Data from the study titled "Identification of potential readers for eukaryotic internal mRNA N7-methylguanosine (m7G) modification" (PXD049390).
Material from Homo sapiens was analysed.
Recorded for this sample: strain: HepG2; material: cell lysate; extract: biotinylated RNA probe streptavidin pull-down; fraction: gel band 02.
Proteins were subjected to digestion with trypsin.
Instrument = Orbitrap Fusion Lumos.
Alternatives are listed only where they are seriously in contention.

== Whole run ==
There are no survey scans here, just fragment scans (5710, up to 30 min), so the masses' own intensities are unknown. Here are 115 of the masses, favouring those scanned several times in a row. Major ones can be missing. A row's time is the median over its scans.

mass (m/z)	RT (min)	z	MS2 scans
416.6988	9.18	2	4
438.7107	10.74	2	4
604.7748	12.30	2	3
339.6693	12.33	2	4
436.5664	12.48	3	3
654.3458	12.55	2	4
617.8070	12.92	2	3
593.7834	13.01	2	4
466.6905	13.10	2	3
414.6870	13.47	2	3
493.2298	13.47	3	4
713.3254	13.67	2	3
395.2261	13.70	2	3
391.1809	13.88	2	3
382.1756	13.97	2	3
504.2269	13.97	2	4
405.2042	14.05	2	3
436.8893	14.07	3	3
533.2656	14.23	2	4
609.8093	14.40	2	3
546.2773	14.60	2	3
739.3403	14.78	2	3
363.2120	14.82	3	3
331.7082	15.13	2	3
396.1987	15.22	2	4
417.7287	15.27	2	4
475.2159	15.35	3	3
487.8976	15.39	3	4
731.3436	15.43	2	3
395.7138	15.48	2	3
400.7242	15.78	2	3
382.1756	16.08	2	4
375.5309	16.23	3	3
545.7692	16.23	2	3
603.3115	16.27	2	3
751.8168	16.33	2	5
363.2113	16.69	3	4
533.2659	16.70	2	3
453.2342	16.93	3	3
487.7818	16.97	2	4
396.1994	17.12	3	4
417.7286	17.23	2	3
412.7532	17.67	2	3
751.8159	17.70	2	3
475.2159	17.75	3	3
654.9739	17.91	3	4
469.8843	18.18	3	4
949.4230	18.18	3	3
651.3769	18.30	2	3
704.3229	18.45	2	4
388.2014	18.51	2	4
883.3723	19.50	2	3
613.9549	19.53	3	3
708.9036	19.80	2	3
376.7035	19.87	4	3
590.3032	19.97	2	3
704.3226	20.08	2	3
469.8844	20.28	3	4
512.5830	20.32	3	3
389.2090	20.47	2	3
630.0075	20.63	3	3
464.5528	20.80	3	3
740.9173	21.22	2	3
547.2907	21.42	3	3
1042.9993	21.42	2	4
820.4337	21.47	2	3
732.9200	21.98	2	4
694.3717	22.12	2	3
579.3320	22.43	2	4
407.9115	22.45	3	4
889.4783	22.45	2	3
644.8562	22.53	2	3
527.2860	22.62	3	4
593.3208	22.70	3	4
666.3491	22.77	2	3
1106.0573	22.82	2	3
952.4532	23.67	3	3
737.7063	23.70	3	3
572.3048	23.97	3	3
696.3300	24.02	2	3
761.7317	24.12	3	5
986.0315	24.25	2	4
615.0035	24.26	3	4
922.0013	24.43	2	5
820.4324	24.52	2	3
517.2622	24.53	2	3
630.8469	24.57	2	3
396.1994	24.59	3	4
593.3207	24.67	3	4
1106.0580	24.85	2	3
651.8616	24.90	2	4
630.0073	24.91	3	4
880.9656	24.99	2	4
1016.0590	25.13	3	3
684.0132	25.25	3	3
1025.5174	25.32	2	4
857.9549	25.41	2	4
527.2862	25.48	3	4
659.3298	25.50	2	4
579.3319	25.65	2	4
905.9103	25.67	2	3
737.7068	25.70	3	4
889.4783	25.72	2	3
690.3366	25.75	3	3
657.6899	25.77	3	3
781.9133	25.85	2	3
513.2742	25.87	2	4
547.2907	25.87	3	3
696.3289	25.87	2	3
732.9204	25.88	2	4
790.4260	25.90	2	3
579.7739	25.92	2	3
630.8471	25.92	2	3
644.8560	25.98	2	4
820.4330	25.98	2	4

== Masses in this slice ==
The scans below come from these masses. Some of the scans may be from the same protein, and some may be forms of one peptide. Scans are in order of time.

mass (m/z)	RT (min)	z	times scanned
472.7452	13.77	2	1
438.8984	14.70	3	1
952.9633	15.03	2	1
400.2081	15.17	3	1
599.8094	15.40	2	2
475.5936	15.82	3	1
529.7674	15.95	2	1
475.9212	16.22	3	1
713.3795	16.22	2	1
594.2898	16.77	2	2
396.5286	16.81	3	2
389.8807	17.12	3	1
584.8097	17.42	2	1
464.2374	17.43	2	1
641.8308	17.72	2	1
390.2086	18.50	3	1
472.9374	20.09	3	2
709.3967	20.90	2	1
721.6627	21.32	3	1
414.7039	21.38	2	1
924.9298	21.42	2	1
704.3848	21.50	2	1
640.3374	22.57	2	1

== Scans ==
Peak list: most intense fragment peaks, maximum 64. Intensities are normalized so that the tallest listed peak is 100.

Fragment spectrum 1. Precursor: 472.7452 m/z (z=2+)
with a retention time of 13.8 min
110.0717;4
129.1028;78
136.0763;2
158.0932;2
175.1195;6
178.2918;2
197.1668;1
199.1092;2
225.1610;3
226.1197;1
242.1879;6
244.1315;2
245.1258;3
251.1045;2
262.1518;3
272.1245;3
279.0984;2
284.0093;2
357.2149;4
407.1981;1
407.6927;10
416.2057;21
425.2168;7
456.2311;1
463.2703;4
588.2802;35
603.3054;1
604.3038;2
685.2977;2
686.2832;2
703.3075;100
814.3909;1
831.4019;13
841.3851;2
Explained peaks: {"imm. Y": 136.0763, "y1-NH3": 158.0932, "y1": 175.1195, "b2-NH3": 225.1610, "b2": 242.1879, "int(KD)": 244.1315, "y2-NH3": 245.1258, "int(YS)": 251.1045, "y2": 262.1518, "int(DY)": 279.0984, "b3": 357.2149, "y6-NH3++": 407.6927, "y6++": 416.2057, "y3": 425.2168, "y4": 588.2802, "y5-H2O": 685.2977, "y5-NH3": 686.2832, "y5": 703.3075, "y6": 831.4019}
Call: LKDYYSR [99%]
From: ATP-dependent RNA helicase A (DHX9, Q08211)

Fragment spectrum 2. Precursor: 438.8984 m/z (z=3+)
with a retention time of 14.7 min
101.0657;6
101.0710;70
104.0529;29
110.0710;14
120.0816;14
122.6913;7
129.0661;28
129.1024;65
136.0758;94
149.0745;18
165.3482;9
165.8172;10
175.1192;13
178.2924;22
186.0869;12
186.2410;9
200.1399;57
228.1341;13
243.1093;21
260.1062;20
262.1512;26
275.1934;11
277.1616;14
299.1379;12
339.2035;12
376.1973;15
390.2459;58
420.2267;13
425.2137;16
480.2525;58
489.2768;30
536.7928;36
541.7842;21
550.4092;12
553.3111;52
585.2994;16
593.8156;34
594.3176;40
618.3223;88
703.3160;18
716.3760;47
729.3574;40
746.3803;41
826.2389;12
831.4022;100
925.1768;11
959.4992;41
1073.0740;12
Explained peaks: {"a2": 101.0710, "b2": 129.0661, "y1-H2O": 129.1024, "imm. Y": 136.0758, "int(AN)": 186.0869, "int(NL-CO)": 200.1399, "int(NL)": 228.1341, "b3": 243.1093, "y4++": 277.1616, "y3": 390.2459, "y7++": 480.2525, "y8++": 536.7928, "y4": 553.3111, "y9-NH3++": 585.2994, "y9++": 593.8156, "y9++ isotope": 594.3176, "y5": 716.3760, "y6": 831.4022, "y7": 959.4992}
Call: GANLKDYYSRK [99%]
From: ATP-dependent RNA helicase A (DHX9, Q08211)

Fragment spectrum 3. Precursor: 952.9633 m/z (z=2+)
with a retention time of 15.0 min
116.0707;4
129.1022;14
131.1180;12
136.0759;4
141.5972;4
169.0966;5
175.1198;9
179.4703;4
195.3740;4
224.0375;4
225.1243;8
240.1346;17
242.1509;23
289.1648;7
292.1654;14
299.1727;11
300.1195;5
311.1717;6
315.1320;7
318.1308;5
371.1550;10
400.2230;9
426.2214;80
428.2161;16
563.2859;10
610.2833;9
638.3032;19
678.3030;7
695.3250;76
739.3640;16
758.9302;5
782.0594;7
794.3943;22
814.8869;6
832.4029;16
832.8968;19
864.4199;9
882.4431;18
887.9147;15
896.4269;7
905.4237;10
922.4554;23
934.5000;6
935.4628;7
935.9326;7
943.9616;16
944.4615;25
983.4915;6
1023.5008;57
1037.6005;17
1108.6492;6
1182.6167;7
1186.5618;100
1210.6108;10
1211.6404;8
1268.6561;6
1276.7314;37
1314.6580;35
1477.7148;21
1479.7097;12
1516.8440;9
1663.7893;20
Explained peaks: {"imm. Y": 136.0759, "y1": 175.1198, "b2-NH3": 225.1243, "b2": 242.1509, "y2": 289.1648, "int(YK)": 292.1654, "b3": 299.1727, "int(QGE)": 315.1320, "a4": 400.2230, "y3": 426.2214, "b4": 428.2161, "y5": 638.3032, "y6-NH3": 678.3030, "y6": 695.3250, "y12++": 739.3640, "y7": 794.3943, "y14++": 832.4029, "b7-H2O": 864.4199, "b7": 882.4431, "y15-NH3++": 887.9147, "y15++": 896.4269, "y8-NH3": 905.4237, "y8": 922.4554, "precursor-H2O++": 943.9616, "precursor-NH3++": 944.4615, "b8": 983.4915, "y9": 1023.5008, "a10": 1182.6167, "y10": 1186.5618, "b10": 1210.6108, "y11": 1314.6580, "y12": 1477.7148, "b13": 1479.7097, "y14": 1663.7893}
Call: IQGEYKYTQVGPDHNR [99%]
From: ATP-dependent RNA helicase A (DHX9, Q08211)

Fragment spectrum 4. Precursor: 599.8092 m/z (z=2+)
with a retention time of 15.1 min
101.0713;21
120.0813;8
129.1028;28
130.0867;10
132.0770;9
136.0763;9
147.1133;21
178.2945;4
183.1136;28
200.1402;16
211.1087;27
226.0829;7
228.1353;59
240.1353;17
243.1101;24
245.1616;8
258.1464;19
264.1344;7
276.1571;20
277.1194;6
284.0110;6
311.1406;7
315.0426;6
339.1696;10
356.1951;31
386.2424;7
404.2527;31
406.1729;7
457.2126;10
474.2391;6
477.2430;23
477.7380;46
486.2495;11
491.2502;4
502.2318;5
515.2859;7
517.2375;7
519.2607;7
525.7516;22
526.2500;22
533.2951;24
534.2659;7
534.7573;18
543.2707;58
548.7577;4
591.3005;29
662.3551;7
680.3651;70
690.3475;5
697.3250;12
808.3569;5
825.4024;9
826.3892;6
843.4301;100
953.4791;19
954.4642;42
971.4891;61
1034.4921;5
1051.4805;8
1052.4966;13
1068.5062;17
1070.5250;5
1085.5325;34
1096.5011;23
Explained peaks: {"imm. Q": 101.0713, "imm. F": 120.0813, "y1-H2O": 129.1028, "y1-NH3": 130.0867, "imm. Y": 136.0763, "y1": 147.1133, "a2": 200.1402, "b2-NH3": 211.1087, "b2": 228.1353, "int(NQ)": 243.1101, "y2-H2O": 258.1464, "y2": 276.1571, "int(FQ[Deamidated])": 277.1194, "int(YF)": 311.1406, "b3-NH3": 339.1696, "b3": 356.1951, "y3-H2O": 386.2424, "y3": 404.2527, "int(NQY)": 406.1729, "y7-H2O++": 477.2430, "y7-NH3++": 477.7380, "y7++": 486.2495, "b4-NH3": 502.2318, "y4-H2O": 515.2859, "b4": 519.2607, "y4": 533.2951, "y8-H2O++": 534.2659, "y8-NH3++": 534.7573, "y8++": 543.2707, "precursor-NH3++": 591.3005, "y5-H2O": 662.3551, "y5": 680.3651, "y6": 843.4301, "y7-H2O": 953.4791, "y7-NH3": 954.4642, "y7": 971.4891, "b8-H2O": 1034.4921, "y8-NH3": 1068.5062, "y8": 1085.5325}
Call: LNQYFQ[Deamidated]KEK [99%]
From: ATP-dependent RNA helicase A (DHX9, Q08211)

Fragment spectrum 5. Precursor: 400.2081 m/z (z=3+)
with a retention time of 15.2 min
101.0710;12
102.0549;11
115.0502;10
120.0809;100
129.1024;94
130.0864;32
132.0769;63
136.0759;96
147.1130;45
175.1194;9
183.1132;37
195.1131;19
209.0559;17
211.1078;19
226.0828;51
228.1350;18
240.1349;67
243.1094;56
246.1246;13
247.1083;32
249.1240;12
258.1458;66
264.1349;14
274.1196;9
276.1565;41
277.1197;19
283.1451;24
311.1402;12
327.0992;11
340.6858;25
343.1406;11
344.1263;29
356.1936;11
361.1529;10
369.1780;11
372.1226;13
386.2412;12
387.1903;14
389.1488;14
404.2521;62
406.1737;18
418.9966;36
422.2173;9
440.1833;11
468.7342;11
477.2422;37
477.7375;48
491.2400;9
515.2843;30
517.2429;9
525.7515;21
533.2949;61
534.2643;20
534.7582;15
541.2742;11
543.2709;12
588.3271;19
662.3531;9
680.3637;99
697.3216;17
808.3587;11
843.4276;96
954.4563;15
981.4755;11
Same neutral mass as scan 4, at another charge and at about the same time. The peaks in common include that scan's b3, y1, y2, y3, y4, y5, y6 and y8++.
Explained peaks: {"imm. Q": 101.0710, "imm. E": 102.0549, "imm. F": 120.0809, "y1-H2O": 129.1024, "y1-NH3": 130.0864, "imm. Y": 136.0759, "y1": 147.1130, "b2-NH3": 211.1078, "b2": 228.1350, "int(NQ)": 243.1094, "int(FQ[Deamidated]-CO)": 249.1240, "y2-H2O": 258.1458, "y2": 276.1565, "int(FQ[Deamidated])": 277.1197, "int(YF-CO)": 283.1451, "int(YF)": 311.1402, "y5++": 340.6858, "b3": 356.1936, "int(Q[Deamidated]KE-H2O)": 369.1780, "y3-H2O": 386.2412, "int(Q[Deamidated]KE)": 387.1903, "y3": 404.2521, "int(NQY)": 406.1737, "y6++": 422.2173, "int(YFQ[Deamidated])": 440.1833, "y7-H2O++": 477.2422, "y7-NH3++": 477.7375, "y4-H2O": 515.2843, "y4": 533.2949, "y8-H2O++": 534.2643, "y8-NH3++": 534.7582, "y8++": 543.2709, "y5-H2O": 662.3531, "y5": 680.3637, "y6": 843.4276, "y7-NH3": 954.4563}
Call: LNQYFQ[Deamidated]KEK [99%]
From: ATP-dependent RNA helicase A (DHX9, Q08211)

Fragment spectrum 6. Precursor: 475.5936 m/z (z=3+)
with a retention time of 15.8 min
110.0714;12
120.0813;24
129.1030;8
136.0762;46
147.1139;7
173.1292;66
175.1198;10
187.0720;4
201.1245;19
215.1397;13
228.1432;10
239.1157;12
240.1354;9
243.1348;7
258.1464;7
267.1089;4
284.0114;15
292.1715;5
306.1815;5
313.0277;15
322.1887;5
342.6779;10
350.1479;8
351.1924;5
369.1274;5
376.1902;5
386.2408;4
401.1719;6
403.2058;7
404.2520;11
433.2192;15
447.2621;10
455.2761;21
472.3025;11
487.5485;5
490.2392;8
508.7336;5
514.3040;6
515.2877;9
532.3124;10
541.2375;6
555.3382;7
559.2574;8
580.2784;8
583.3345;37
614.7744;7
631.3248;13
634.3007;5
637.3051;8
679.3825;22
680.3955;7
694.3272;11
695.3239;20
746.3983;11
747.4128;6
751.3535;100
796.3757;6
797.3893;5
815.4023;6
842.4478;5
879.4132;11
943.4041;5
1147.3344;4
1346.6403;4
Explained peaks: {"imm. F": 120.0813, "y1-H2O": 129.1030, "imm. Y": 136.0762, "y1": 147.1139, "y2-H2O": 258.1464, "b5++": 292.1715, "y3-H2O": 386.2408, "y3": 404.2520, "b4": 455.2761, "y4-H2O": 514.3040, "y4-NH3": 515.2877, "y4": 532.3124, "a5": 555.3382, "b5": 583.3345, "b10-NH3++": 631.3248, "y5": 679.3825, "b6": 746.3983, "y6": 842.4478}
Call: ARLNQYFQKEK [99%]
From: ATP-dependent RNA helicase A (DHX9, Q08211)

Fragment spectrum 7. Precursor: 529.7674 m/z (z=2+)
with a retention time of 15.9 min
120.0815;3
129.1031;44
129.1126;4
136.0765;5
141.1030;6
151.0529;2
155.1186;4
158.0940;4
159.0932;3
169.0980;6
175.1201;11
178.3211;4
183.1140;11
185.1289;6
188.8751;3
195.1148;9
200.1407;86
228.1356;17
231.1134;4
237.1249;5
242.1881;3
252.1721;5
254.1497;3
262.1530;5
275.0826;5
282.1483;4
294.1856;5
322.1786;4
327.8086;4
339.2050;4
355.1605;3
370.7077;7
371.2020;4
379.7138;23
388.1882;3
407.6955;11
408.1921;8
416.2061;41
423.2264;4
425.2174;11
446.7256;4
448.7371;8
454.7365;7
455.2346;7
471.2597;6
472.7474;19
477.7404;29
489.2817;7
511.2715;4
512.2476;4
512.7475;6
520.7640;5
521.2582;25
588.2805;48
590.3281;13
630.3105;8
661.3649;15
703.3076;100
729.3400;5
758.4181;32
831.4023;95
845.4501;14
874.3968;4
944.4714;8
Against scan 1, the neutral mass is about 114.04 Da heavier. The peaks in common include scan 1's y1, y2, y3, y4, y5, y6 and y6++. Moved by the same mass: scan 1's b3 to 471.2597 (b4 here).
Explained peaks: {"imm. R": 129.1126, "imm. Y": 136.0765, "y1-NH3": 158.0940, "y1": 175.1201, "a2": 200.1407, "b2": 228.1356, "int(LK)": 242.1881, "y2": 262.1530, "b3-NH3": 339.2050, "y6-NH3++": 407.6955, "y3-NH3": 408.1921, "y6++": 416.2061, "y3": 425.2174, "b4": 471.2597, "y7++": 472.7474, "precursor-H2O++": 520.7640, "precursor-NH3++": 521.2582, "y4": 588.2805, "y5": 703.3076, "y6": 831.4023}
Call: NLKDYYSR [99%]
From: ATP-dependent RNA helicase A (DHX9, Q08211)

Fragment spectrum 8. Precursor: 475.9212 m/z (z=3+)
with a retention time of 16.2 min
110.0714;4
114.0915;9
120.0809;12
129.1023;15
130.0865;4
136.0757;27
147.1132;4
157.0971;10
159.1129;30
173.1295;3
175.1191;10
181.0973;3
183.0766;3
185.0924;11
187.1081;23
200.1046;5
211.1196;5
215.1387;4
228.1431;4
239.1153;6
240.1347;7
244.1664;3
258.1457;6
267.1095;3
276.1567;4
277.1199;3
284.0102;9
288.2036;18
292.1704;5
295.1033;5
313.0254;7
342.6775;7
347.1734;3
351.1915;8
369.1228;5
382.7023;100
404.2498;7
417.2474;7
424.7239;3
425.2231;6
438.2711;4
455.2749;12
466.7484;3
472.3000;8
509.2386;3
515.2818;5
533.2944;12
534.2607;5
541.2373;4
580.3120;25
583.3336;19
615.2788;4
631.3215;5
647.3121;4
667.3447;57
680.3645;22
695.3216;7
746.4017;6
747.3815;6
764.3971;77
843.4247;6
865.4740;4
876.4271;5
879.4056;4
Compared with scan 6, the neutral mass is about 0.98 Da heavier. Shared peaks include scan 6's b4, b5, b5++, b6, y1 and y3. Moved by the same mass: scan 6's y4 to 533.2944, y5 to 680.3645, y6 to 843.4247.
Explained peaks: {"imm. F": 120.0809, "y1-H2O": 129.1023, "y1-NH3": 130.0865, "imm. Y": 136.0757, "y1": 147.1132, "b2-NH3": 211.1196, "y2-H2O": 258.1457, "y2": 276.1567, "b5++": 292.1704, "y3": 404.2498, "b4": 455.2749, "y4-H2O": 515.2818, "y4": 533.2944, "y8-H2O++": 534.2607, "b5": 583.3336, "b10-H2O++": 631.3215, "y5": 680.3645, "b6": 746.4017, "y6": 843.4247}
Call: ARLNQYFQ[Deamidated]KEK [99%]
From: ATP-dependent RNA helicase A (DHX9, Q08211)

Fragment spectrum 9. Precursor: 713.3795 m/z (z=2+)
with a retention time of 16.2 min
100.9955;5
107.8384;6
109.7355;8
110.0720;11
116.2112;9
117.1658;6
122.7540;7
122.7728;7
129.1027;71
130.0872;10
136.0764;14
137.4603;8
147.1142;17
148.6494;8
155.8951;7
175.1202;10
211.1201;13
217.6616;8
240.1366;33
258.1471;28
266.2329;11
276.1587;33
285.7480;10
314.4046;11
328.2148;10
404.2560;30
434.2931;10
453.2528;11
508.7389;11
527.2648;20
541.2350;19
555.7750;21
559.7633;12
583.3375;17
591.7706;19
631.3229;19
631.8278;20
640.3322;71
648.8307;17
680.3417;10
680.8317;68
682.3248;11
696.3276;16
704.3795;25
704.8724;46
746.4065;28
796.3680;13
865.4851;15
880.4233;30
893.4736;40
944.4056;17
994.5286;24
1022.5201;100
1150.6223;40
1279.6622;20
Same neutral mass as scan 8, in a different charge state and at about the same time. Shared peaks include that scan's b5, b6, y1, y2 and y3.
Explained peaks: {"y1-H2O": 129.1027, "y1-NH3": 130.0872, "imm. Y": 136.0764, "y1": 147.1142, "b2-NH3": 211.1201, "y2-H2O": 258.1471, "y2": 276.1587, "y3": 404.2560, "b5": 583.3375, "b10-H2O++": 631.3229, "b10-NH3++": 631.8278, "b10++": 640.3322, "precursor-H2O++": 704.3795, "precursor-NH3++": 704.8724, "b6": 746.4065, "a7": 865.4851, "b7": 893.4736, "a8": 994.5286, "b8": 1022.5201, "b9": 1150.6223, "b10": 1279.6622}
Call: ARLNQYFQ[Deamidated]KEK [99%]
From: ATP-dependent RNA helicase A (DHX9, Q08211)

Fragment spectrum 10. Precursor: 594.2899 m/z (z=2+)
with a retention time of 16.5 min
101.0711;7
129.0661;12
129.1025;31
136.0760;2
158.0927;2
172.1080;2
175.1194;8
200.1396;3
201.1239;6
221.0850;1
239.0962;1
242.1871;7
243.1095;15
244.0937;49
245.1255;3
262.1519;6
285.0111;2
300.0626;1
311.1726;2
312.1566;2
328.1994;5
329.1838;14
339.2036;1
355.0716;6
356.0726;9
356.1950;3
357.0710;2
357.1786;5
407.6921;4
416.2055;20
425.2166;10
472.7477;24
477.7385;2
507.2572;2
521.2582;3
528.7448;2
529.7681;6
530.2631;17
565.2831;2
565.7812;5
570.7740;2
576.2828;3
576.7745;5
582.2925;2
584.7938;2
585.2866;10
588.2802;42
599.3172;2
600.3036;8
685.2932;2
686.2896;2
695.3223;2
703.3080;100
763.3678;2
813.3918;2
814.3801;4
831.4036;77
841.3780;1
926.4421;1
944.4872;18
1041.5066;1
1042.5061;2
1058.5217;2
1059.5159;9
Compared with scan 7, this peptide measures about 129.05 Da heavier. Shared peaks include scan 7's y1, y2, y3, y4, y5, y6, y6++ and y7++. Shifted by that mass: that scan's b2 to 357.1786 (b4 here), b4 to 600.3036 (b6 here).
Explained peaks: {"a2": 101.0711, "b2": 129.0661, "imm. Y": 136.0760, "y1-NH3": 158.0927, "y1": 175.1194, "int(LK)": 242.1871, "b3": 244.0937, "y2-NH3": 245.1255, "y2": 262.1519, "a4": 329.1838, "b4": 357.1786, "y6-NH3++": 407.6921, "y6++": 416.2055, "y3": 425.2166, "y7++": 472.7477, "y8-H2O++": 521.2582, "y8++": 530.2631, "y9++": 565.7812, "b6-H2O": 582.2925, "precursor-H2O++": 585.2866, "y4": 588.2802, "b6": 600.3036, "y5-H2O": 685.2932, "y5": 703.3080, "b7": 763.3678, "y6-H2O": 813.3918, "y6-NH3": 814.3801, "y6": 831.4036, "y7": 944.4872, "y8-H2O": 1041.5066, "y8-H2O isotope": 1042.5061, "y8": 1059.5159}
Call: GAN[Deamidated]LKDYYSR [99%]
From: ATP-dependent RNA helicase A (DHX9, Q08211)

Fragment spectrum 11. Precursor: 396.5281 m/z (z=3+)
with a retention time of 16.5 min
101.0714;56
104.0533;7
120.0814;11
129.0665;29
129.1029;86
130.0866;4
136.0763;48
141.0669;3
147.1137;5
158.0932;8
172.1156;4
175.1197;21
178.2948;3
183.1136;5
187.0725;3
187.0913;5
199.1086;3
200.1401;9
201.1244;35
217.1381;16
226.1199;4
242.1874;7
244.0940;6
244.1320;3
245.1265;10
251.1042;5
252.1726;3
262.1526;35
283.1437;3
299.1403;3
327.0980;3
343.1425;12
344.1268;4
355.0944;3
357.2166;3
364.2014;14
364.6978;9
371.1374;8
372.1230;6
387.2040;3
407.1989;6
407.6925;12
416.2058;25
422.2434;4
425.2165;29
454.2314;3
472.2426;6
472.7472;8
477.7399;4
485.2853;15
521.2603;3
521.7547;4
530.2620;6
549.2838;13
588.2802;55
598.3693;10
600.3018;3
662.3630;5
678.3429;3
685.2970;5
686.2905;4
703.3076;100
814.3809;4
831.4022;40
The same neutral mass as scan 10, at another charge and at about the same time. Recurring here: scan 10's y2, y3, y4, y5, y6, y6++, y7++ and y8++.
Explained peaks: {"a2": 101.0714, "b2": 129.0665, "imm. Y": 136.0763, "y1-NH3": 158.0932, "y1": 175.1197, "int(AN[Deamidated])": 187.0725, "int(LK)": 242.1874, "b3": 244.0940, "int(KD)": 244.1320, "y2-NH3": 245.1265, "int(YS)": 251.1042, "y2": 262.1526, "int(N[Deamidated]LK)": 357.2166, "y6-NH3++": 407.6925, "y6++": 416.2058, "y3": 425.2165, "int(N[Deamidated]LKD)": 472.2426, "y7++": 472.7472, "y8-H2O++": 521.2603, "y8++": 530.2620, "y4": 588.2802, "b6": 600.3018, "y5-H2O": 685.2970, "y5": 703.3076, "y6-NH3": 814.3809, "y6": 831.4022}
Call: GAN[Deamidated]LKDYYSR [99%]
From: ATP-dependent RNA helicase A (DHX9, Q08211)

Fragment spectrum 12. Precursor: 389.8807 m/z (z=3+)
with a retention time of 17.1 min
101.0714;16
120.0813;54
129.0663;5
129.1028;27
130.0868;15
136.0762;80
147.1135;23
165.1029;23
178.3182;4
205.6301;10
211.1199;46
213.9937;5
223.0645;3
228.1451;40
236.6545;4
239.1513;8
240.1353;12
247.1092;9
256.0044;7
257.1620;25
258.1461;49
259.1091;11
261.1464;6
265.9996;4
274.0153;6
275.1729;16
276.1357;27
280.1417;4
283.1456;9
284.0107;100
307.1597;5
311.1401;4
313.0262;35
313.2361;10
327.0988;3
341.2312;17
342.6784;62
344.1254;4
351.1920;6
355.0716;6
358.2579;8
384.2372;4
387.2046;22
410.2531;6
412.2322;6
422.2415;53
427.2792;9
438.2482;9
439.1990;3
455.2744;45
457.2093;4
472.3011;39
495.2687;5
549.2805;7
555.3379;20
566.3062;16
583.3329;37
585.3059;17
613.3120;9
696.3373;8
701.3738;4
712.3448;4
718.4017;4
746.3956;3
Relative to scan 6, this peptide measures about 257.14 Da lighter. Shared peaks include scan 6's b4, b5, b6 and y1. Shifted by that mass: scan 6's y4 to 275.1729 (y2 here), y5 to 422.2415 (y3 here), y6 to 585.3059 (y4 here).
Explained peaks: {"imm. Q": 101.0714, "imm. F": 120.0813, "y1-H2O": 129.1028, "y1-NH3": 130.0868, "imm. Y": 136.0762, "y1": 147.1135, "b2-NH3": 211.1199, "b2": 228.1451, "y2-H2O": 257.1620, "y2-NH3": 258.1461, "y2": 275.1729, "int(FQ)": 276.1357, "int(YF-CO)": 283.1456, "int(YF)": 311.1401, "a3": 313.2361, "b3": 341.2312, "int(RLN)": 384.2372, "y3": 422.2415, "a4": 427.2792, "b4-NH3": 438.2482, "int(QYF)": 439.1990, "b4": 455.2744, "a5": 555.3379, "b5-NH3": 566.3062, "b5": 583.3329, "y4": 585.3059, "y5-NH3": 696.3373, "a6": 718.4017, "b6": 746.3956}
Call: ARLNQYFQK [99%]
From: ATP-dependent RNA helicase A (DHX9, Q08211)

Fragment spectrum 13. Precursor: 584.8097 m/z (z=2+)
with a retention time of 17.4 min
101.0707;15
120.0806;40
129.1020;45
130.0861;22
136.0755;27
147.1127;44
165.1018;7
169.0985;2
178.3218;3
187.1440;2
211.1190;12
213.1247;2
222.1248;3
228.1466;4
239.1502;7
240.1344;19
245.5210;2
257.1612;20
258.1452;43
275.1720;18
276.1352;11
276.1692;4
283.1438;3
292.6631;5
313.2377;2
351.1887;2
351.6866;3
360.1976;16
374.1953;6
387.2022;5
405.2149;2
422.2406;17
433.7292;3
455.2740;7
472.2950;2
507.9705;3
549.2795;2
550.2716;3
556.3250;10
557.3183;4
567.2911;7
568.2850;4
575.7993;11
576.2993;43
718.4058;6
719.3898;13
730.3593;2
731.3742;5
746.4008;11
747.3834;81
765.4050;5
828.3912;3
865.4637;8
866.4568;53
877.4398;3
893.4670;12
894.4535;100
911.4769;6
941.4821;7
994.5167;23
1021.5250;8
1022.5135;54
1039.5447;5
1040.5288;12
Against scan 12, this peptide measures about 0.98 Da heavier. The peaks in common include that scan's b2, b4, y1, y2 and y3. Shifted by that mass: that scan's b6 to 747.3834.
Explained peaks: {"imm. Q": 101.0707, "imm. F": 120.0806, "y1-H2O": 129.1020, "y1-NH3": 130.0861, "imm. Y": 136.0755, "y1": 147.1127, "b2-NH3": 211.1190, "b2": 228.1466, "y2-H2O": 257.1612, "y2-NH3": 258.1452, "y2": 275.1720, "int(FQ)": 276.1352, "b5++": 292.6631, "a3": 313.2377, "b6++": 374.1953, "y3-NH3": 405.2149, "y3": 422.2406, "b4": 455.2740, "b5-NH3": 567.2911, "y4-NH3": 568.2850, "precursor-H2O++": 575.7993, "precursor-NH3++": 576.2993, "a6": 719.3898, "b6-NH3": 730.3593, "b6": 747.3834, "y6": 828.3912, "a7": 866.4568, "b7": 894.4535, "y7": 941.4821, "a8": 994.5167, "b8": 1022.5135}
Call: ARLNQ[Deamidated]YFQK [95%]
From: ATP-dependent RNA helicase A (DHX9, Q08211)

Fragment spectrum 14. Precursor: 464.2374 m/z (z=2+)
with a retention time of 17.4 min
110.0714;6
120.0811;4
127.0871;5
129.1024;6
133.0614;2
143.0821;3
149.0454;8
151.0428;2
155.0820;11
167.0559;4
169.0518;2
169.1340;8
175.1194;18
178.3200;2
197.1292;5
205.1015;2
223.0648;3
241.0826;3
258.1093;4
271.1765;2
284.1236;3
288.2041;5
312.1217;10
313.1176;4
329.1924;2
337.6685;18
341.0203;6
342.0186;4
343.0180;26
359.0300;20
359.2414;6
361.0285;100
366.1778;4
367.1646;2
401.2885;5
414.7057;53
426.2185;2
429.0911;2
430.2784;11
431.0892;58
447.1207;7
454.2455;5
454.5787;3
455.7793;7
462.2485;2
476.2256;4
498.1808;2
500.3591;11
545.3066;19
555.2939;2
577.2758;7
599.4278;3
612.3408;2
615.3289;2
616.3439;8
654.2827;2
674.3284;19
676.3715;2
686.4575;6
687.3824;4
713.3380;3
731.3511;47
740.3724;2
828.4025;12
Explained peaks: {"a2": 169.1340, "y1": 175.1194, "b2": 197.1292, "y5++": 337.6685, "y6++": 366.1778, "y7++": 414.7057, "y3": 476.2256, "y4": 577.2758, "y5": 674.3284, "y6-H2O": 713.3380, "y6": 731.3511, "y7": 828.4025}
Call: VPGPTWDR [99%]
From: ATP-dependent RNA helicase A (DHX9, Q08211)

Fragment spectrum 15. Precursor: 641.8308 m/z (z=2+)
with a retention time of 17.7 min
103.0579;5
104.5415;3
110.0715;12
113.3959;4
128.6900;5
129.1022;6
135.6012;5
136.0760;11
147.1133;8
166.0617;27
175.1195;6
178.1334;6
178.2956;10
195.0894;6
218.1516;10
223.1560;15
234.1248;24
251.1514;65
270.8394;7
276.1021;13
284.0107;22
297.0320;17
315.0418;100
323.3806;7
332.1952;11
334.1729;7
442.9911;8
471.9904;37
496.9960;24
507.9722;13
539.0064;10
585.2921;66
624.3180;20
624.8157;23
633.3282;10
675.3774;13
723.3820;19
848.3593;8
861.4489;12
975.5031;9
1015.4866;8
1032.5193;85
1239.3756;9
Explained peaks: {"imm. H": 110.0715, "y1-H2O": 129.1022, "y1": 147.1133, "int(HG)": 195.0894, "y2": 218.1516, "a2": 223.1560, "b2": 251.1514, "y3": 332.1952, "y10++": 585.2921, "precursor-NH3++": 633.3282, "y6": 675.3774, "y7": 861.4489, "y8": 975.5031, "y9-NH3": 1015.4866, "y9": 1032.5193}
Call: LHGNWTLENAK [99%]
From: ATP-dependent RNA helicase A (DHX9, Q08211)

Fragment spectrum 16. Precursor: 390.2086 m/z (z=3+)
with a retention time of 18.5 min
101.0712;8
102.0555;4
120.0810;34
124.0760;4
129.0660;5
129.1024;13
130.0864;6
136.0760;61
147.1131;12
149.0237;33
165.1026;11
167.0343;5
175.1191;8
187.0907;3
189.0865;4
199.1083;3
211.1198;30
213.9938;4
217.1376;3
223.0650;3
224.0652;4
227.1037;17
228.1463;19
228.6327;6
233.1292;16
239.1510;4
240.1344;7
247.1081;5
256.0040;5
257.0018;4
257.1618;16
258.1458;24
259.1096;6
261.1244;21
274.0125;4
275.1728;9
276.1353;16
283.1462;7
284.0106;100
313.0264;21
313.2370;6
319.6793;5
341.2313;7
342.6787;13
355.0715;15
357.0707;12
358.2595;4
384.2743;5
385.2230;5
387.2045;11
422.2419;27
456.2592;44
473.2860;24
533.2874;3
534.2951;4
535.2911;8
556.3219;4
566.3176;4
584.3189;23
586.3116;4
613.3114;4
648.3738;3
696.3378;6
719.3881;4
Same neutral mass as scan 13, in a different charge state. A modification may sit on another residue here, which would move the fragments between the two sites. Shared peaks include that scan's b2, y1, y2 and y3.
Explained peaks: {"imm. Q": 101.0712, "imm. F": 120.0810, "y1-H2O": 129.1024, "y1-NH3": 130.0864, "imm. Y": 136.0760, "y1": 147.1131, "b2-NH3": 211.1198, "b2": 228.1463, "b4++": 228.6327, "y2-H2O": 257.1618, "y2-NH3": 258.1458, "y2": 275.1728, "a3": 313.2370, "b3": 341.2313, "int(RLN[Deamidated])": 385.2230, "y3": 422.2419, "b4": 456.2592, "a5": 556.3219, "b5": 584.3189, "y5-NH3": 696.3378}
Call: ARLN[Deamidated]QYFQK [98%]
From: ATP-dependent RNA helicase A (DHX9, Q08211)

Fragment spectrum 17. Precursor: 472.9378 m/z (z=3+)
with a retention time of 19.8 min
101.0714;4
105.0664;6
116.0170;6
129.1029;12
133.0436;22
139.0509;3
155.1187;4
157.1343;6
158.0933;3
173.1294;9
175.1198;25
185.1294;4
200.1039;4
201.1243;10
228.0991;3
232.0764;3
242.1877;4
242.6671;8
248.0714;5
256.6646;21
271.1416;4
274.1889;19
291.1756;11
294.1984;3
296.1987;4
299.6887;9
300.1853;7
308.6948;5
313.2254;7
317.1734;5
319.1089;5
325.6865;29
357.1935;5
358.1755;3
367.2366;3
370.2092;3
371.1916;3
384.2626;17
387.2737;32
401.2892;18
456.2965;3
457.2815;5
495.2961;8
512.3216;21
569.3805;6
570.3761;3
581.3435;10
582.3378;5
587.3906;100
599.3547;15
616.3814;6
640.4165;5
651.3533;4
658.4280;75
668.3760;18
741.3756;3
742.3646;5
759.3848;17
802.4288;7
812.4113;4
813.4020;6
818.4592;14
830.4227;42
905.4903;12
Explained peaks: {"imm. Q": 101.0714, "imm. C(cam)": 133.0436, "int(LA-CO)": 157.1343, "y1-NH3": 158.0933, "int(LS-CO)": 173.1294, "y1": 175.1198, "int(LA)": 185.1294, "int(AQ)": 200.1039, "int(LS)": 201.1243, "int(C[Carbamidomethyl]A)": 232.0764, "b2": 242.1877, "int(SC[Carbamidomethyl])": 248.0714, "b5++": 256.6646, "int(AAQ)": 271.1416, "y2": 274.1889, "b6-H2O++": 291.1756, "y5++": 294.1984, "b3-NH3": 296.1987, "b3": 313.2254, "int(SC[Carbamidomethyl]A)": 319.1089, "int(AAQS)": 358.1755, "b4-NH3": 367.2366, "b7-H2O++": 371.1916, "b4": 384.2626, "y3": 387.2737, "y4-H2O": 456.2965, "y4-NH3": 457.2815, "b5-NH3": 495.2961, "b5": 512.3216, "y5-H2O": 569.3805, "b6-H2O": 581.3435, "y5": 587.3906, "b6": 599.3547, "y6-H2O": 640.4165, "y6": 658.4280, "b7-H2O": 741.3756, "b7-NH3": 742.3646, "b7": 759.3848, "a8": 802.4288, "b8-H2O": 812.4113, "b8-NH3": 813.4020, "y7": 818.4592, "b8": 830.4227, "y8": 905.4903}
Call: KLAAQSC[Carbamidomethyl]ALSLVR [99%]
From: ATP-dependent RNA helicase A (DHX9, Q08211)

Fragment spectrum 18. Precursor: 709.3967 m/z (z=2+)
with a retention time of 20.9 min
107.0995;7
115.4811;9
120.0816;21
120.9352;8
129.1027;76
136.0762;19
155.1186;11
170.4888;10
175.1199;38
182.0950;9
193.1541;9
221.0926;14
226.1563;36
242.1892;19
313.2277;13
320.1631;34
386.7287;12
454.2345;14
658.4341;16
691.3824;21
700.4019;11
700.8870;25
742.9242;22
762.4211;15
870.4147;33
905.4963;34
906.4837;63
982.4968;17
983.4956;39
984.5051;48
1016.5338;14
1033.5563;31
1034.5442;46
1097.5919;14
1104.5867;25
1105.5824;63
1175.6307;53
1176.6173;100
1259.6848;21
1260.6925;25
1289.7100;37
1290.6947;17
Compared with scan 17, this peptide measures about 0.99 Da heavier. The peaks in common include that scan's b2, b3, y1, y6 and y8.
Explained peaks: {"y1": 175.1199, "b2": 242.1892, "b3": 313.2277, "y6": 658.4341, "precursor-H2O++": 700.4019, "precursor-NH3++": 700.8870, "y8": 905.4963, "y9-H2O": 1016.5338, "y9": 1034.5442, "y10": 1105.5824, "y11": 1176.6173, "y12": 1289.7100}
Call: KLAAQ[Deamidated]SC[Carbamidomethyl]ALSLVR [90%]
From: ATP-dependent RNA helicase A (DHX9, Q08211)

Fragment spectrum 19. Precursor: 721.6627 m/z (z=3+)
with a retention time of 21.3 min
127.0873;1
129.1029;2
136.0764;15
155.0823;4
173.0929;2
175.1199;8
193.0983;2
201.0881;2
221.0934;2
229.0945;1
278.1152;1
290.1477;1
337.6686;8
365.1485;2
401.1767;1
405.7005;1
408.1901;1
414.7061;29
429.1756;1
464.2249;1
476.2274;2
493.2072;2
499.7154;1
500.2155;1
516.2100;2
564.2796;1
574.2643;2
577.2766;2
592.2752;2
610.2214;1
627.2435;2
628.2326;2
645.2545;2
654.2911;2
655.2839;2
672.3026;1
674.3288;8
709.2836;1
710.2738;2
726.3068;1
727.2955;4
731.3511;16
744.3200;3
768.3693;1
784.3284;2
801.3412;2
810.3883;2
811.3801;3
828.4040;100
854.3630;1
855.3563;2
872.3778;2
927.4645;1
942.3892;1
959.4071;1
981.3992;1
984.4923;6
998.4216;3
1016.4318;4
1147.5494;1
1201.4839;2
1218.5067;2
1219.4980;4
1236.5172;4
Compared with scan 14, the neutral mass is about 1235.51 Da heavier. The peaks in common include scan 14's y1, y3, y4, y5, y5++, y6, y7 and y7++.
Explained peaks: {"int(PG-CO)": 127.0873, "imm. Y": 136.0764, "int(PG)": 155.0823, "a2": 173.0929, "y1": 175.1199, "int(GY-CO)": 193.0983, "b2": 201.0881, "int(GY)": 221.0934, "int(NN)": 229.0945, "int(GYG)": 278.1152, "y2": 290.1477, "y5++": 337.6686, "int(SGYG)": 365.1485, "a4": 401.1767, "y7-H2O++": 405.7005, "y7++": 414.7061, "b4": 429.1756, "y3": 476.2274, "int(PTWD)": 500.2155, "b5": 516.2100, "y4": 577.2766, "b6-H2O": 627.2435, "b6": 645.2545, "int(PGPTWD)": 654.2911, "y5": 674.3288, "b7-H2O": 726.3068, "b7-NH3": 727.2955, "y6": 731.3511, "b7": 744.3200, "b8": 801.3412, "y7-H2O": 810.3883, "y7-NH3": 811.3801, "y7": 828.4040, "b9-H2O": 854.3630, "b9-NH3": 855.3563, "b9": 872.3778, "y8": 927.4645, "b10-NH3": 942.3892, "b10": 959.4071, "y9": 984.4923, "b11-H2O": 998.4216, "b11": 1016.4318, "y10": 1147.5494, "b13-H2O": 1218.5067, "b13-NH3": 1219.4980, "b13": 1236.5172}
Call: AENNSEVGASGYGVPGPTWDR [99%]
From: ATP-dependent RNA helicase A (DHX9, Q08211)

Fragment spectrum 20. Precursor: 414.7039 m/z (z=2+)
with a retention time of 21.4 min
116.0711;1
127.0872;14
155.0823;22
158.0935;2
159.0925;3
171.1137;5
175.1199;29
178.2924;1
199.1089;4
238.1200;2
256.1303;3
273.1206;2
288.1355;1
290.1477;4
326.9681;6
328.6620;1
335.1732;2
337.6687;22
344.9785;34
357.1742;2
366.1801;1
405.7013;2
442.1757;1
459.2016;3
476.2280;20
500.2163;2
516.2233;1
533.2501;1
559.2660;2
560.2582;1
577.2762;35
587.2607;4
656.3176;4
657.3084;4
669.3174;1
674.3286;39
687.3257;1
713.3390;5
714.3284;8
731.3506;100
Relative to scan 14, this peptide measures about 99.07 Da lighter. Recurring here: that scan's y1, y3, y4, y5, y5++, y6 and y6++.
Explained peaks: {"a2": 127.0872, "b2": 155.0823, "y1-NH3": 158.0935, "imm. W": 159.0925, "int(PT-CO)": 171.1137, "y1": 175.1199, "int(PT)": 199.1089, "int(GPT-H2O)": 238.1200, "int(GPT)": 256.1303, "y2-NH3": 273.1206, "int(TW)": 288.1355, "y2": 290.1477, "y5-H2O++": 328.6620, "b4-H2O": 335.1732, "y5++": 337.6687, "y6-H2O++": 357.1742, "y6++": 366.1801, "precursor-H2O++": 405.7013, "y3-NH3": 459.2016, "y3": 476.2280, "int(PTWD)": 500.2163, "y4-H2O": 559.2660, "y4": 577.2762, "y5-H2O": 656.3176, "y5-NH3": 657.3084, "y5": 674.3286, "y6-H2O": 713.3390, "y6-NH3": 714.3284, "y6": 731.3506}
Call: PGPTWDR [99%]
From: ATP-dependent RNA helicase A (DHX9, Q08211)

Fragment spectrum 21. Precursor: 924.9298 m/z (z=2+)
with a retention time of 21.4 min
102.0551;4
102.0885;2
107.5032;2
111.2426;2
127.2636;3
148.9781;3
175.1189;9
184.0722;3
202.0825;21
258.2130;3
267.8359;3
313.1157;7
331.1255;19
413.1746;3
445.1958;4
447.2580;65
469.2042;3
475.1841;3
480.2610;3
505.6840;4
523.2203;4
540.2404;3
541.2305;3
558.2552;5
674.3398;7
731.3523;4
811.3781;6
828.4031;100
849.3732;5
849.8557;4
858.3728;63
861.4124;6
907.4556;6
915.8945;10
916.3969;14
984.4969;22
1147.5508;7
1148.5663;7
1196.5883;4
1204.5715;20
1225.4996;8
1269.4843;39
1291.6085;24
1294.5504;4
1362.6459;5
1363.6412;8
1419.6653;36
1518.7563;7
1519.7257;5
Against scan 19, this peptide measures about 314.12 Da lighter. The peaks in common include that scan's y1, y6, y7, y9 and y10. Shifted by that mass: scan 19's b5 to 202.0825 (b2 here), b6 to 331.1255 (b3 here), b9 to 558.2552 (b6 here).
Explained peaks: {"imm. E": 102.0551, "y1": 175.1189, "b2-H2O": 184.0722, "b2": 202.0825, "b3-H2O": 313.1157, "b3": 331.1255, "b5-H2O": 469.2042, "b6-H2O": 540.2404, "b6-NH3": 541.2305, "b6": 558.2552, "y6": 731.3523, "y7-NH3": 811.3781, "y7": 828.4031, "y9": 984.4969, "y10": 1147.5508, "y11": 1204.5715, "y12": 1291.6085, "y13": 1362.6459, "y13 isotope": 1363.6412, "y14": 1419.6653, "y15": 1518.7563}
Call: NSEVGASGYGVPGPTWDR [99%]
From: ATP-dependent RNA helicase A (DHX9, Q08211)

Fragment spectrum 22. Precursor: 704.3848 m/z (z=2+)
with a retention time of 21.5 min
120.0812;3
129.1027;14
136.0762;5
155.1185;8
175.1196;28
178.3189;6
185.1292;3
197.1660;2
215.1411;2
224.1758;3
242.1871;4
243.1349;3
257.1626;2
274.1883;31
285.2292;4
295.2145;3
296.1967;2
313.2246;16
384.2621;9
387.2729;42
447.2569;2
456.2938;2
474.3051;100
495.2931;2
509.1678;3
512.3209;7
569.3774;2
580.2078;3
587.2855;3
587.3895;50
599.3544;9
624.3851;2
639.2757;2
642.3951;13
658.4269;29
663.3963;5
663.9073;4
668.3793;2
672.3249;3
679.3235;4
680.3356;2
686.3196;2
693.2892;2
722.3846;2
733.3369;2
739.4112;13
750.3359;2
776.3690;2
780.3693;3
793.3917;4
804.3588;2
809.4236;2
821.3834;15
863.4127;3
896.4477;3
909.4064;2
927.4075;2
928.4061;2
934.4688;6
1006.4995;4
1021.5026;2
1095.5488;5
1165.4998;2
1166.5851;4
Compared with scan 17, this peptide measures about 9.04 Da lighter. The peaks in common include that scan's b4, b5, b6, y1, y2, y3, y5 and y6. Shifted by that mass: that scan's b8 to 821.3834, y7 to 809.4236, y8 to 896.4477.
Explained peaks: {"y1": 175.1196, "int(LA)": 185.1292, "b2-H2O": 224.1758, "b2": 242.1871, "y2-NH3": 257.1626, "y2": 274.1883, "a3": 285.2292, "b3-H2O": 295.2145, "b3-NH3": 296.1967, "b3": 313.2246, "b4": 384.2621, "y3": 387.2729, "y4-H2O": 456.2938, "y4": 474.3051, "b5-NH3": 495.2931, "b5": 512.3209, "y5-H2O": 569.3774, "y5": 587.3895, "b6": 599.3544, "y6": 658.4269, "a8": 793.3917, "b8-NH3": 804.3588, "y7": 809.4236, "b8": 821.3834, "y8": 896.4477, "b9": 934.4688, "y9-H2O": 1006.4995, "b10": 1021.5026, "y10": 1095.5488, "y11": 1166.5851}
Call: KLAAQSC[Trioxidation]ALSLVR [90%]
From: ATP-dependent RNA helicase A (DHX9, Q08211)

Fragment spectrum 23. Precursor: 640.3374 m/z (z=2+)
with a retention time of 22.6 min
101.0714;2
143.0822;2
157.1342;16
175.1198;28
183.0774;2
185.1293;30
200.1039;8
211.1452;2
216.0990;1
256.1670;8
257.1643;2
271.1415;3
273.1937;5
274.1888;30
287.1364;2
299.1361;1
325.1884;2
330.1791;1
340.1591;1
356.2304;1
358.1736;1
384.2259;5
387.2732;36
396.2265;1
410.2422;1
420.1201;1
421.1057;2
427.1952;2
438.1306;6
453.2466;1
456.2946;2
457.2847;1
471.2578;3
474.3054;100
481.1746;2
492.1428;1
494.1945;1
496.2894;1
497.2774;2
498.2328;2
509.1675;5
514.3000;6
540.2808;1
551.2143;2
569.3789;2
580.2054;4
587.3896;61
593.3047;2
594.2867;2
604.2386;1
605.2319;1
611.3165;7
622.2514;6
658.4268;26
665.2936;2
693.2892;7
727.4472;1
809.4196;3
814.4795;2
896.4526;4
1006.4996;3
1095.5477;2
Against scan 22, this peptide measures about 128.09 Da lighter. The peaks in common include scan 22's y2, y3, y4, y5, y6, y7, y8 and y10. Shifted by that mass: that scan's b3 to 185.1293 (b2 here), b4 to 256.1670 (b3 here), b5 to 384.2259 (b4 here), b6 to 471.2578 (b5 here), b8 to 693.2892 (b7 here).
Explained peaks: {"imm. Q": 101.0714, "int(AA)": 143.0822, "a2": 157.1342, "y1": 175.1198, "b2": 185.1293, "int(AQ)": 200.1039, "int(QS)": 216.0990, "b3": 256.1670, "y2-NH3": 257.1643, "int(AAQ)": 271.1415, "y2": 274.1888, "int(AQS)": 287.1364, "a4": 356.2304, "int(AAQS)": 358.1736, "b4": 384.2259, "y3": 387.2732, "int(AQSC[Trioxidation])": 438.1306, "b5-H2O": 453.2466, "y4-H2O": 456.2946, "b5": 471.2578, "y4": 474.3054, "y5-H2O": 569.3789, "y5": 587.3896, "b6-H2O": 604.2386, "b6-NH3": 605.2319, "b6": 622.2514, "y6": 658.4268, "a7": 665.2936, "b7": 693.2892, "y7": 809.4196, "y8": 896.4526, "b10": 1006.4996, "y10": 1095.5477}
Call: LAAQSC[Trioxidation]ALSLVR [90%]
From: ATP-dependent RNA helicase A (DHX9, Q08211)

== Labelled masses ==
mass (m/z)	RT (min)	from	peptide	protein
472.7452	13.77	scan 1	LKDYYSR	DHX9
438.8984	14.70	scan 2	GANLKDYYSRK	DHX9
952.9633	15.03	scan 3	IQGEYKYTQVGPDHNR	DHX9
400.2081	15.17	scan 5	LNQYFQ[Deamidated]KEK	DHX9
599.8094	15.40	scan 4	LNQYFQ[Deamidated]KEK	DHX9
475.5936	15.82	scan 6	ARLNQYFQKEK	DHX9
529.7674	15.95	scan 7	NLKDYYSR	DHX9
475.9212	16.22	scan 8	ARLNQYFQ[Deamidated]KEK	DHX9
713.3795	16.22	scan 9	ARLNQYFQ[Deamidated]KEK	DHX9
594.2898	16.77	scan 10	GAN[Deamidated]LKDYYSR	DHX9
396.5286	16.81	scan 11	GAN[Deamidated]LKDYYSR	DHX9
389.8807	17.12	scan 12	ARLNQYFQK	DHX9
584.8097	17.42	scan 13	ARLNQ[Deamidated]YFQK	DHX9
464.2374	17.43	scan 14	VPGPTWDR	DHX9
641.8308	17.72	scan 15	LHGNWTLENAK	DHX9
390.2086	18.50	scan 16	ARLN[Deamidated]QYFQK	DHX9
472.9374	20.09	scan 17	KLAAQSC[Carbamidomethyl]ALSLVR	DHX9
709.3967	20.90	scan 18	KLAAQ[Deamidated]SC[Carbamidomethyl]ALSLVR	DHX9
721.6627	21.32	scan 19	AENNSEVGASGYGVPGPTWDR	DHX9
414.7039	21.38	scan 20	PGPTWDR	DHX9
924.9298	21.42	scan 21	NSEVGASGYGVPGPTWDR	DHX9
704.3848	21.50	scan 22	KLAAQSC[Trioxidation]ALSLVR	DHX9
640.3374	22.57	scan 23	LAAQSC[Trioxidation]ALSLVR	DHX9

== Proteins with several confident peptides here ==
- Scans 1, 2, 3, 4, 5, 6, 7, 8, 9, 10, 11, 12, 13, 14, 15, 16, 17, 18, 19, 20, 21, 22 and 23: 15 peptides of ATP-dependent RNA helicase A (DHX9, Q08211). These scans cover residues 121-152, 172-209 and 236-248 of its 1270 residues.